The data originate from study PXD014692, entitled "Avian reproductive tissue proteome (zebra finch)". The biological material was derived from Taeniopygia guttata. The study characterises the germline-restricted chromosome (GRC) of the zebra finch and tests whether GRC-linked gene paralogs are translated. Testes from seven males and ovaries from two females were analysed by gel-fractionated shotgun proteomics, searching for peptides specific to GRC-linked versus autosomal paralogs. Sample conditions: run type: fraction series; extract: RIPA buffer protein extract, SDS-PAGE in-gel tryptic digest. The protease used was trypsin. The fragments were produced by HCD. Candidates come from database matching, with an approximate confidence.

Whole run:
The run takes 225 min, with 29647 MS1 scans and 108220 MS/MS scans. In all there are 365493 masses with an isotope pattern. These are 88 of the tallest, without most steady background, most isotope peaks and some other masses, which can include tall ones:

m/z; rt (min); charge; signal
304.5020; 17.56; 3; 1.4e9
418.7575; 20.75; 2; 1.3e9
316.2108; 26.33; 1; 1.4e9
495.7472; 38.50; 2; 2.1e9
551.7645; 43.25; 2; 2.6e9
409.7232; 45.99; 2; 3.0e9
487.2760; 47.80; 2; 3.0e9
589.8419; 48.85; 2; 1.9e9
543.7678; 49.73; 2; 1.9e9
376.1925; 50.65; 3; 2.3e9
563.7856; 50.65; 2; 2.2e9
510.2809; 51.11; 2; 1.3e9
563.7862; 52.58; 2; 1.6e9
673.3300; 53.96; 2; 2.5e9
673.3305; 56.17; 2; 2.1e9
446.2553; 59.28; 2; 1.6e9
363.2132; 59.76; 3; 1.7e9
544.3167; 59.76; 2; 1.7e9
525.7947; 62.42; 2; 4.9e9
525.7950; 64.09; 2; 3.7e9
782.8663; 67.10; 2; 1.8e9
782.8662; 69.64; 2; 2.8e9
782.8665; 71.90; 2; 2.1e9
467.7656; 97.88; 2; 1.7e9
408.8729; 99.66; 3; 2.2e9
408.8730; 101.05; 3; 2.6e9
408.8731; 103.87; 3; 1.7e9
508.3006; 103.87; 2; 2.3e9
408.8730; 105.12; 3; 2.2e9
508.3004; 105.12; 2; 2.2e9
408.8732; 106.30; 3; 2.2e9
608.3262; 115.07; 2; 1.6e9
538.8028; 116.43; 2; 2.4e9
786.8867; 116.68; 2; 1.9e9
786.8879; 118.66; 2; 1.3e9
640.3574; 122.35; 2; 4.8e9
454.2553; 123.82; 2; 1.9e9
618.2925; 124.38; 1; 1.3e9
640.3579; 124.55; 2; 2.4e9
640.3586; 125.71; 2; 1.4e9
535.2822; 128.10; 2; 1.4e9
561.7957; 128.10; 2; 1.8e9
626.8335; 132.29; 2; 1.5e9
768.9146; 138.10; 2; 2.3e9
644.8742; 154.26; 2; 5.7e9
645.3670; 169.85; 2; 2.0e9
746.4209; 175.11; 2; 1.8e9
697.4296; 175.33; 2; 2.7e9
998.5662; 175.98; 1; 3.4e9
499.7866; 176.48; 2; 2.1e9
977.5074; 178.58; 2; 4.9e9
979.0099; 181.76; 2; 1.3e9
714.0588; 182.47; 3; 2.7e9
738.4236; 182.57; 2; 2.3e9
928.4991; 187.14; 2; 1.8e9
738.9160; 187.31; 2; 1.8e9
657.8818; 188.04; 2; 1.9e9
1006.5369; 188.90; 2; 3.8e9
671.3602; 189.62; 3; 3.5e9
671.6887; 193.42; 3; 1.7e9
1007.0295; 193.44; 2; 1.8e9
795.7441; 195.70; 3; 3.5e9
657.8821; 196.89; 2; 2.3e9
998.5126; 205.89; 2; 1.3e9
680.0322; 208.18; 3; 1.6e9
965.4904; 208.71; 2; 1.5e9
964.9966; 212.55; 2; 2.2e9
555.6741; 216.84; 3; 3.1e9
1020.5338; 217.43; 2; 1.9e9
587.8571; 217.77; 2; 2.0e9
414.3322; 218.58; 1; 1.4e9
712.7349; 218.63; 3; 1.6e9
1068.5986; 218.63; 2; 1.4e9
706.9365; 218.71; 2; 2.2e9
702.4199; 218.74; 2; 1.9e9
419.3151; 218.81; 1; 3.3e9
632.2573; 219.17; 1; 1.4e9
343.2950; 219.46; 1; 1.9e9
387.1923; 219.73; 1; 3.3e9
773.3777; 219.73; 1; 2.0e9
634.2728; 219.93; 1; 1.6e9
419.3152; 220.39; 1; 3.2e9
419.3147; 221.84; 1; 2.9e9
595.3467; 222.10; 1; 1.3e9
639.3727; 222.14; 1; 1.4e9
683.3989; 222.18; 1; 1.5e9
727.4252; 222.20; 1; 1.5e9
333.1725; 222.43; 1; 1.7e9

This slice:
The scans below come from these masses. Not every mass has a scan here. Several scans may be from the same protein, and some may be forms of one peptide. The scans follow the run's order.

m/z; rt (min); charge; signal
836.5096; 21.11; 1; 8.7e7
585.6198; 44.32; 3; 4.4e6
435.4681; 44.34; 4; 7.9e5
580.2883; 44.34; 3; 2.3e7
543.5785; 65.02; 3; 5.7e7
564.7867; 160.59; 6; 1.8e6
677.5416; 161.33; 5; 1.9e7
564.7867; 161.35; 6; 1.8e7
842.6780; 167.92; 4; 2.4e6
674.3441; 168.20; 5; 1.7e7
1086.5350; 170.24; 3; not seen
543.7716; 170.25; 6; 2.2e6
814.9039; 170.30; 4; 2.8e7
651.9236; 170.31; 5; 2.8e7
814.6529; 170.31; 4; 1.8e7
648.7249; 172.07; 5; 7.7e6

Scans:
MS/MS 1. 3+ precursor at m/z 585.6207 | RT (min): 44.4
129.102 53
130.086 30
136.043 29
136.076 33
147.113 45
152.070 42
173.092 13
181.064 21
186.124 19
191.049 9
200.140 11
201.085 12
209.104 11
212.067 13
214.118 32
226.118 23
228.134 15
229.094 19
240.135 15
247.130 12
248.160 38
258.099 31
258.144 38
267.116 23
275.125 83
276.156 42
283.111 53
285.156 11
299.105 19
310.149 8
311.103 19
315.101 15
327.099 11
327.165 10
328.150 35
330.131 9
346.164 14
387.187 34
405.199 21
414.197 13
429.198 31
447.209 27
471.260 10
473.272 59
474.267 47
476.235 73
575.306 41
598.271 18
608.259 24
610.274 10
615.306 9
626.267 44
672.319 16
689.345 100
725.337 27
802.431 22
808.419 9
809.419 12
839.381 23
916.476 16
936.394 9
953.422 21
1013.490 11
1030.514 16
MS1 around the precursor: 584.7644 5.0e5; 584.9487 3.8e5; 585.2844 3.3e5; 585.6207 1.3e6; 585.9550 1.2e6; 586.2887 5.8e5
Explained peaks: no assignments
Rank 1: unknown

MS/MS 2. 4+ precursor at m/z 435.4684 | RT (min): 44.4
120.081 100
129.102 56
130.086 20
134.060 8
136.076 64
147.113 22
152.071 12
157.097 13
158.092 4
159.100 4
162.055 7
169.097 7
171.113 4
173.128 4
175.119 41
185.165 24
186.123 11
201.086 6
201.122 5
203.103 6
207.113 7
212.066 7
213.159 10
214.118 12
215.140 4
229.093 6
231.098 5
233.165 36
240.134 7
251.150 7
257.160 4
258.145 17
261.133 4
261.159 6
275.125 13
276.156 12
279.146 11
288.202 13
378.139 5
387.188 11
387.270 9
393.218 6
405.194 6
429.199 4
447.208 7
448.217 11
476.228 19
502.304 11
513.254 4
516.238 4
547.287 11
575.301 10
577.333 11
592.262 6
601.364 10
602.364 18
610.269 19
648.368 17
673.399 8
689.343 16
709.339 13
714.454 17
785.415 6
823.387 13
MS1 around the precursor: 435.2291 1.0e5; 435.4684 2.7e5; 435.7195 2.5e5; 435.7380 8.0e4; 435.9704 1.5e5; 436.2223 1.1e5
Explained peaks: 147.113 [y1], 276.156 [y2], 405.194 [y3], 203.103 [y3++], 476.228 [y4], 575.301 [y5], 689.343 [y6], 275.125 [b2], 447.208 [b4], 610.269 [b5], 709.339 [b6], 823.387 [b7], 129.102 [y1-H2O], 130.086 [y1-NH3], 258.145 [y2-H2O], 387.188 [y3-H2O], 279.146 [y5-H2O++], 785.415 [y7-NH3], 429.199 [b4-H2O], 592.262 [b5-H2O], 136.076 [immonium Y]
Rank 1: HHATYVNNLNVAEEK (prob. 0.99)

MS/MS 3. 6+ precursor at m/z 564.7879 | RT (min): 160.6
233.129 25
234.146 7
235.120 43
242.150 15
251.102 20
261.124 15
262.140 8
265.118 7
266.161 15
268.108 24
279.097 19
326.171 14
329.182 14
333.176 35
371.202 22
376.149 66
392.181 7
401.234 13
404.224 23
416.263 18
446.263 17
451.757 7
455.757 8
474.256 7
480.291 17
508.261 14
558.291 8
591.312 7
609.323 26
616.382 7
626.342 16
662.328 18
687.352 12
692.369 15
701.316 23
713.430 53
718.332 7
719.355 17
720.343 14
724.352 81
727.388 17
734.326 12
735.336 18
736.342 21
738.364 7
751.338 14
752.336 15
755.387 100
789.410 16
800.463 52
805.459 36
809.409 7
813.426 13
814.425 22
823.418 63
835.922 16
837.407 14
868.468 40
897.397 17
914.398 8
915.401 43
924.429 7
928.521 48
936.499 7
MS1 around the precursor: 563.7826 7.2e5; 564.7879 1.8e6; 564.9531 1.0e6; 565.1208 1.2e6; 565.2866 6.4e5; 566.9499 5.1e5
Explained peaks: 234.146 [y2], 371.202 [y3], 508.261 [y4], 662.328 [y11++], 835.922 [y14++], 266.161 [b2], 480.291 [b4], 692.369 [b6], 805.459 [b7], 451.757 [b8++]
Rank 1: KHTLPDLPYDYGALEPHINAEIM[Oxidation]QLHHSK (prob. 0.90)

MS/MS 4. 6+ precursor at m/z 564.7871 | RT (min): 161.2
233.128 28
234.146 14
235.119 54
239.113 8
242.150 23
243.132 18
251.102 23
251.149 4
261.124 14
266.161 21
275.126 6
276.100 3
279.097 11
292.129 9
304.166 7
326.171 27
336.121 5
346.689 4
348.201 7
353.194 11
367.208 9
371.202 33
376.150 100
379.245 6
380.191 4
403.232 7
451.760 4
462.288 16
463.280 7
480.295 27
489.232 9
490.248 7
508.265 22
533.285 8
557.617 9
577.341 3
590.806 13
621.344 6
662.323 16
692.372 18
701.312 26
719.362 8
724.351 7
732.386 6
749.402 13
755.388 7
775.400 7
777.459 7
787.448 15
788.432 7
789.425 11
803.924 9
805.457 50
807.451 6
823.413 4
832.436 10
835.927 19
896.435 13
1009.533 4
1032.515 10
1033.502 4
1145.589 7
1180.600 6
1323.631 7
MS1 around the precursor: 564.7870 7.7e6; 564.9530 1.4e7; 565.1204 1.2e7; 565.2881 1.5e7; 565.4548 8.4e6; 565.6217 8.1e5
The same precursor as scan 3. Shared peaks include that scan's b6, b7, b8++, y2, y3, y4, y11++ and y14++.
Explained peaks: 234.146 [y2], 371.202 [y3], 508.265 [y4], 621.344 [y5], 749.402 [y6], 896.435 [y7], 1009.533 [y8], 380.191 [y9+++], 1323.631 [y11], 662.323 [y11++], 835.927 [y14++], 557.617 [y14+++], 266.161 [b2], 367.208 [b3], 480.295 [b4], 577.341 [b5], 692.372 [b6], 346.689 [b6++], 805.457 [b7], 403.232 [b7++], 451.760 [b8++], 533.285 [b9++], 1180.600 [b10], 590.806 [b10++], 353.194 [y3-H2O], 490.248 [y4-H2O], 732.386 [y6-NH3], 832.436 [y7-CH4SO], 803.924 [y14-CH4SO++], 462.288 [b4-H2O], 787.448 [b7-H2O], 788.432 [b7-NH3], 777.459 [a7], 233.128 [internal PY-CO], 235.119 [internal PH], 239.113 [internal HT], 242.150 [internal QL], 243.132 [internal LE], 251.102 [internal YD-CO], 251.149 [internal HI], 261.124 [internal PY], 275.126 [internal HH], 276.100 [internal M[Oxidation]Q], 279.097 [internal YD], 292.129 [internal YGA], 326.171 [internal LPD], 336.121 [internal DYG], 348.201 [internal PHI], 376.150 [internal PYD], 489.232 [internal DLPY], 701.312 [internal PDLPYD]
Rank 1: KHTLPDLPYDYGALEPHINAEIM[Oxidation]QLHHSK (prob. 0.99)

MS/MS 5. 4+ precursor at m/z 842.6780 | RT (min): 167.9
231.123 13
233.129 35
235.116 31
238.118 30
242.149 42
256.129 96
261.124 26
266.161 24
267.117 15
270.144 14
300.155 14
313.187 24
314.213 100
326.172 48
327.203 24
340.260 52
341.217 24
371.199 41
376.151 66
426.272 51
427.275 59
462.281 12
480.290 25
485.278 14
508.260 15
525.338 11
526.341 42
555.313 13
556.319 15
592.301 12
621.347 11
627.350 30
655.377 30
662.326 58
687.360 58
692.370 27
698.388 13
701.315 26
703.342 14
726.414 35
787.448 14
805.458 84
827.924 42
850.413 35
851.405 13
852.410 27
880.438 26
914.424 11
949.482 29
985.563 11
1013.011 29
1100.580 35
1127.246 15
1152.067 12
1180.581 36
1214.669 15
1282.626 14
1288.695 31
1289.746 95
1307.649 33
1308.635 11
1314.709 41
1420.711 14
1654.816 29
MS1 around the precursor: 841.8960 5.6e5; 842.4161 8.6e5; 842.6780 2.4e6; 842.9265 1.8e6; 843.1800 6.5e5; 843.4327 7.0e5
Compared with scan 4, this peptide measures about 16.00 Da lighter. Shared peaks include that scan's b2, b4, b6, b7, b10, y3, y4 and y5. Shifted by that mass, divided by the ion's charge: that scan's y7 to 880.438, y11 to 1307.649, y14++ to 827.924.
Explained peaks: 371.199 [y3], 508.260 [y4], 621.347 [y5], 880.438 [y7], 1307.649 [y11], 1420.711 [y12], 1654.816 [y14], 827.924 [y14++], 1013.011 [y18++], 1152.067 [y20++], 266.161 [b2], 480.290 [b4], 692.370 [b6], 805.458 [b7], 1180.581 [b10], 462.281 [b4-H2O], 787.448 [b7-H2O], 242.149 [internal GAL], 326.172 [internal LPD], 376.151 [internal PYD], 662.326 [internal PHINAE], 701.315 [internal PDLPYD]
Rank 1: KHTLPDLPYDYGALEPHINAEIMQLHHSK (prob. 0.99)

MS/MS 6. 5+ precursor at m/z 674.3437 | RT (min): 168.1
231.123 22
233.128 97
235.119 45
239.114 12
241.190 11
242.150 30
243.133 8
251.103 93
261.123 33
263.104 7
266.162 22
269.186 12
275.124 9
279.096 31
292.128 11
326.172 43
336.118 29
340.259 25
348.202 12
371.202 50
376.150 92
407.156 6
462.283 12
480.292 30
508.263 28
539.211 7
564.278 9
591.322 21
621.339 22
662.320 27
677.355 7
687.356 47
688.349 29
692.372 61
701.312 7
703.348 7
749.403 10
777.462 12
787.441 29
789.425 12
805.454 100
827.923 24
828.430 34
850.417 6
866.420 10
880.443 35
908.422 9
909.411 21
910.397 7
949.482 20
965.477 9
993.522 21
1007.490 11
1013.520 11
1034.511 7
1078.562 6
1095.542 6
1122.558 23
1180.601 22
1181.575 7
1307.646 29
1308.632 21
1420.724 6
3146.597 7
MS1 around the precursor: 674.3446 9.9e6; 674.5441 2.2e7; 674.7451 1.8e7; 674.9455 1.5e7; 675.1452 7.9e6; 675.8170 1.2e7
Same neutral mass as scan 5, in a different charge state and at about the same time. The peaks in common include that scan's b10, y3, y4, y5, y7, y11, y12 and y14++.
Explained peaks: 371.202 [y3], 508.263 [y4], 621.339 [y5], 749.403 [y6], 880.443 [y7], 993.522 [y8], 1122.558 [y9], 1307.646 [y11], 1420.724 [y12], 827.923 [y14++], 266.162 [b2], 480.292 [b4], 692.372 [b6], 805.454 [b7], 1180.601 [b10], 462.283 [b4-H2O], 787.441 [b7-H2O], 965.477 [b17-H2O++], 777.462 [a7], 242.150 [internal GAL], 292.128 [internal YGA], 326.172 [internal LPD], 336.118 [internal DYG], 348.202 [internal PHI], 376.150 [internal PYD], 407.156 [internal DYGA], 539.211 [internal PYDY], 662.320 [internal PHINAE], 701.312 [internal PDLPYD], 828.430 [y14++ isotope]
Rank 1: KHTLPDLPYDYGALEPHINAEIMQLHHSK (prob. 0.99)

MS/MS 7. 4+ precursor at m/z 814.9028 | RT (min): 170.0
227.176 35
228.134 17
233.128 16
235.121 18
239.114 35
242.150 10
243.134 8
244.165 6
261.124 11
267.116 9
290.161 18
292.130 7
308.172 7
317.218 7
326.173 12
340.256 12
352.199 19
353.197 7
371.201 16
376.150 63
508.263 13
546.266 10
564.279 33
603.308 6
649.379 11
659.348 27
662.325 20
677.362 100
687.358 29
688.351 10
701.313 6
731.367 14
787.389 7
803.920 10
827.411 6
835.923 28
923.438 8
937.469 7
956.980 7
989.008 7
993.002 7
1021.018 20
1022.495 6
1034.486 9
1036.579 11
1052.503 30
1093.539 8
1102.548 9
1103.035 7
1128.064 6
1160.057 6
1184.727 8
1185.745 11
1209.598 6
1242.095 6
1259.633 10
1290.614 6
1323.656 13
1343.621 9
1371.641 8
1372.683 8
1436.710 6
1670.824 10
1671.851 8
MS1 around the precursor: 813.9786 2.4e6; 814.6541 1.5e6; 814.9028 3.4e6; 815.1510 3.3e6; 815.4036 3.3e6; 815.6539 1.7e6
Explained peaks: 371.201 [y3], 508.263 [y4], 1209.598 [y10], 1323.656 [y11], 662.325 [y11++], 1436.710 [y12], 787.389 [y13++], 1670.824 [y14], 835.923 [y14++], 956.980 [y16++], 1021.018 [y18++], 1102.548 [y19++], 1160.057 [y20++], 239.114 [b2], 352.199 [b3], 564.279 [b5], 677.362 [b6], 937.469 [b8], 1052.503 [b9], 1343.621 [b12], 353.197 [y3-H2O], 803.920 [y14-CH4SO++], 827.411 [y14-NH3++], 1093.539 [y19-H2O++], 1128.064 [y20-CH4SO++], 546.266 [b5-H2O], 659.348 [b6-H2O], 1034.486 [b9-H2O], 228.134 [internal IN], 233.128 [internal PY-CO], 242.150 [internal QL], 243.134 [internal LE], 261.124 [internal PY], 292.130 [internal YGA], 326.173 [internal LPD], 376.150 [internal PYD], 701.313 [internal PDLPYD]
Rank 1: HTLPDLPYDYGALEPHINAEIM[Oxidation]QLHHSK isolated at M+1 (prob. 0.99)

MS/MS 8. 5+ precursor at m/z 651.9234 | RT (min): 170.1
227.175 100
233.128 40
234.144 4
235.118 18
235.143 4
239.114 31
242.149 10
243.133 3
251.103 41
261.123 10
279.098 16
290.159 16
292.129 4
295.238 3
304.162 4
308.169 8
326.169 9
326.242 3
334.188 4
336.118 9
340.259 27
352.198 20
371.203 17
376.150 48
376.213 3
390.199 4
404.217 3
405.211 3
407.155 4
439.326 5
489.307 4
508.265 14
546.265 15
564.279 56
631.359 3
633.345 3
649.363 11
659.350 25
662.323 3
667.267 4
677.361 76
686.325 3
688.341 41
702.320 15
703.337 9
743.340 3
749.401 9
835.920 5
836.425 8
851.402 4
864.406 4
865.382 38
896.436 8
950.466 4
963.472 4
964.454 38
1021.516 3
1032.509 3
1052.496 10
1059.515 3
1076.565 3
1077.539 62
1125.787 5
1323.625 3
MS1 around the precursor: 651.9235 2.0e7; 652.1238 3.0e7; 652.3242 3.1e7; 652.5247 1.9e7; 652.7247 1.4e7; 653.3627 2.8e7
Compared with scan 4, the neutral mass is about 128.10 Da lighter. The peaks in common include that scan's y2, y3, y4, y6, y7, y11, y11++ and y14++. Shifted by that mass: scan 4's b3 to 239.114 (b2 here), b4 to 352.198 (b3 here), b6 to 564.279 (b5 here), b7 to 677.361 (b6 here), b10 to 1052.496 (b9 here).
Explained peaks: 234.144 [y2], 371.203 [y3], 508.265 [y4], 749.401 [y6], 896.436 [y7], 1323.625 [y11], 662.323 [y11++], 835.920 [y14++], 239.114 [b2], 352.198 [b3], 564.279 [b5], 677.361 [b6], 1052.496 [b9], 1059.515 [b19++], 334.188 [b3-H2O], 546.265 [b5-H2O], 659.350 [b6-H2O], 649.363 [a6], 242.149 [internal GAL], 292.129 [internal YGA], 326.169 [internal LPD], 336.118 [internal DYG], 376.150 [internal PYD], 405.211 [internal YGAL], 407.155 [internal DYGA], 667.267 [internal PYDYGA], 836.425 [y14++ isotope]
Rank 1: HTLPDLPYDYGALEPHINAEIM[Oxidation]QLHHSK (prob. 0.90)

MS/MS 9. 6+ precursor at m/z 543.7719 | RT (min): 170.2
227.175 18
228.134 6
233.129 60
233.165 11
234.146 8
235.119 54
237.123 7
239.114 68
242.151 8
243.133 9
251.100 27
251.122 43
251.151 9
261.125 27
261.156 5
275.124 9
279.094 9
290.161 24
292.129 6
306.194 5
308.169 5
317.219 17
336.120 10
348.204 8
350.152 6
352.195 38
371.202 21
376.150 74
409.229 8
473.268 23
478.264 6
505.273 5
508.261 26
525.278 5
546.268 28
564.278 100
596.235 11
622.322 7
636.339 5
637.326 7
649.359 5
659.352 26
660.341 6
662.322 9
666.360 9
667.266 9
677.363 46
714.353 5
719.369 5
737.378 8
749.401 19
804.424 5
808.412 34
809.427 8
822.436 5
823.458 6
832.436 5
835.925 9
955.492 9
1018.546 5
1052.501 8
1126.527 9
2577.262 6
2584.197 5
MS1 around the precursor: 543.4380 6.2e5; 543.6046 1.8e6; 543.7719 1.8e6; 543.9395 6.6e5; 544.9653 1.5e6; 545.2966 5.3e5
Explained peaks: 234.146 [y2], 371.202 [y3], 508.261 [y4], 749.401 [y6], 505.273 [y8++], 662.322 [y11++], 525.278 [y13+++], 835.925 [y14++], 239.114 [b2], 352.195 [b3], 564.278 [b5], 677.363 [b6], 1052.501 [b9], 473.268 [y8-CH4SO++], 546.268 [b5-H2O], 659.352 [b6-H2O], 242.151 [internal GAL], 292.129 [internal YGA], 336.120 [internal DYG], 348.204 [internal PHI], 376.150 [internal PYD], 596.235 [internal PYDYG]
Rank 1: HTLPDLPYDYGALEPHINAEIM[Oxidation]QLHHSK isolated at M+2 (prob. 0.90)

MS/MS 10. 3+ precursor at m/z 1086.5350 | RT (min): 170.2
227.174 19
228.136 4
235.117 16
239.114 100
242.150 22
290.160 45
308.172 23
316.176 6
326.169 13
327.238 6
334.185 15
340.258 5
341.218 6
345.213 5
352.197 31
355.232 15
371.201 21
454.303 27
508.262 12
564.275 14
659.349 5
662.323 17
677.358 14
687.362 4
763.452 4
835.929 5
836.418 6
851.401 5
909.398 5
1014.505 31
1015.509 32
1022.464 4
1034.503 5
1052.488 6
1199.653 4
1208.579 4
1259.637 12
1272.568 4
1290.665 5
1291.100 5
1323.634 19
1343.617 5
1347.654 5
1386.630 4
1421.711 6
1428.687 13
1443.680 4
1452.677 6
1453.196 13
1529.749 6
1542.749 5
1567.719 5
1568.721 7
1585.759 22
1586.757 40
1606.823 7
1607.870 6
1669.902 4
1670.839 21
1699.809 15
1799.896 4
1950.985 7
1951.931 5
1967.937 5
Explained peaks: 371.201 [y3], 508.262 [y4], 1323.634 [y11], 662.323 [y11++], 1670.839 [y14], 835.929 [y14++], 1799.896 [y15], 1452.677 [y25++], 239.114 [b2], 352.197 [b3], 564.275 [b5], 677.358 [b6], 1052.488 [b9], 1272.568 [b11], 1343.617 [b12], 1585.759 [b14], 1259.637 [y11-CH4SO], 1443.680 [y25-H2O++], 334.185 [b3-H2O], 659.349 [b6-H2O], 1034.503 [b9-H2O], 1567.719 [b14-H2O], 235.117 [internal PH], 242.150 [internal QL], 326.169 [internal LPD], 1568.721 [b14-H2O isotope], 1586.757 [b14 isotope]
Rank 1: HTLPDLPYDYGALEPHINAEIM[Oxidation]QLHHSK isolated at M+2 (prob. 0.90)

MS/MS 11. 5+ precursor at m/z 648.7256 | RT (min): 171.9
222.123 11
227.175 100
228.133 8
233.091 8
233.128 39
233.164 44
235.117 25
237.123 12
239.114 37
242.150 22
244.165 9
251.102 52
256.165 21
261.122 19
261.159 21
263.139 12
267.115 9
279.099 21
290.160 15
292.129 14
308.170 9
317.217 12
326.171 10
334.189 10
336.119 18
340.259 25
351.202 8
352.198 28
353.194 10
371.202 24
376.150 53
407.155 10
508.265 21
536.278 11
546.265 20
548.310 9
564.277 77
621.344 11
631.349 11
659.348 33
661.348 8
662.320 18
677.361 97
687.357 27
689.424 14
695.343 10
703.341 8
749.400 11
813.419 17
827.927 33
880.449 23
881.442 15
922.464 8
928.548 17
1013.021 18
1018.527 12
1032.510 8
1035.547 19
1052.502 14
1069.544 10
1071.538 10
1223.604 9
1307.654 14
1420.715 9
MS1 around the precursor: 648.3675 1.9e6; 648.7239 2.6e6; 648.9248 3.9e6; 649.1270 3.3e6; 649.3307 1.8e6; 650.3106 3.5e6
Against scan 8, the neutral mass is about 15.99 Da lighter. The peaks in common include scan 8's b2, b3, b5, b6, b9, y3, y4 and y6. Shifted by that mass, divided by the ion's charge: scan 8's y7 to 880.449, y11 to 1307.654, y14++ to 827.927.
Explained peaks: 371.202 [y3], 508.265 [y4], 621.344 [y5], 749.400 [y6], 880.449 [y7], 1307.654 [y11], 827.927 [y14++], 1013.021 [y18++], 239.114 [b2], 352.198 [b3], 564.277 [b5], 677.361 [b6], 1052.502 [b9], 353.194 [y3-H2O], 334.189 [b3-H2O], 546.265 [b5-H2O], 659.348 [b6-H2O], 242.150 [internal GAL], 292.129 [internal YGA], 326.171 [internal LPD], 336.119 [internal DYG], 376.150 [internal PYD], 407.155 [internal DYGA], 662.320 [internal PHINAE]
Rank 1: HTLPDLPYDYGALEPHINAEIMQLHHSK (prob. 0.99)

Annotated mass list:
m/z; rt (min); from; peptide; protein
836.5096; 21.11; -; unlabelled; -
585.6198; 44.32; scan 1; unlabelled; -
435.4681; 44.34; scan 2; HHATYVNNLNVAEEK; Superoxide dismutase (B5KFS8)
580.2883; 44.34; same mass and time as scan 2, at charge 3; HHATYVNNLNVAEEK; Superoxide dismutase (B5KFS8)
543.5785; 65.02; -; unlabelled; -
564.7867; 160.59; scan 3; KHTLPDLPYDYGALEPHINAEIM[Oxidation]QLHHSK; Superoxide dismutase (B5KFS8)
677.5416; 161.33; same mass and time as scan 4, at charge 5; KHTLPDLPYDYGALEPHINAEIM[Oxidation]QLHHSK; Superoxide dismutase (B5KFS8)
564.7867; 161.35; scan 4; KHTLPDLPYDYGALEPHINAEIM[Oxidation]QLHHSK; Superoxide dismutase (B5KFS8)
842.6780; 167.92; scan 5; KHTLPDLPYDYGALEPHINAEIMQLHHSK; Superoxide dismutase (B5KFS8)
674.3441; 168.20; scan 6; KHTLPDLPYDYGALEPHINAEIMQLHHSK; Superoxide dismutase (B5KFS8)
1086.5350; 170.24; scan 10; HTLPDLPYDYGALEPHINAEIM[Oxidation]QLHHSK isolated at M+2; Superoxide dismutase (B5KFS8)
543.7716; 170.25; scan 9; HTLPDLPYDYGALEPHINAEIM[Oxidation]QLHHSK isolated at M+2; Superoxide dismutase (B5KFS8)
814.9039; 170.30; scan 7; HTLPDLPYDYGALEPHINAEIM[Oxidation]QLHHSK isolated at M+1; Superoxide dismutase (B5KFS8)
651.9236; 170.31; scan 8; HTLPDLPYDYGALEPHINAEIM[Oxidation]QLHHSK; Superoxide dismutase (B5KFS8)
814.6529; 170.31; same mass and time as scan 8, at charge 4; HTLPDLPYDYGALEPHINAEIM[Oxidation]QLHHSK; Superoxide dismutase (B5KFS8)
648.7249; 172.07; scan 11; HTLPDLPYDYGALEPHINAEIMQLHHSK; Superoxide dismutase (B5KFS8)

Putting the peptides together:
- Scans 2, 3, 4, 5, 6, 7, 8, 9, 10 and 11: 3 peptides of Superoxide dismutase (B5KFS8). These scans cover residues 27-70 of its 251 residues.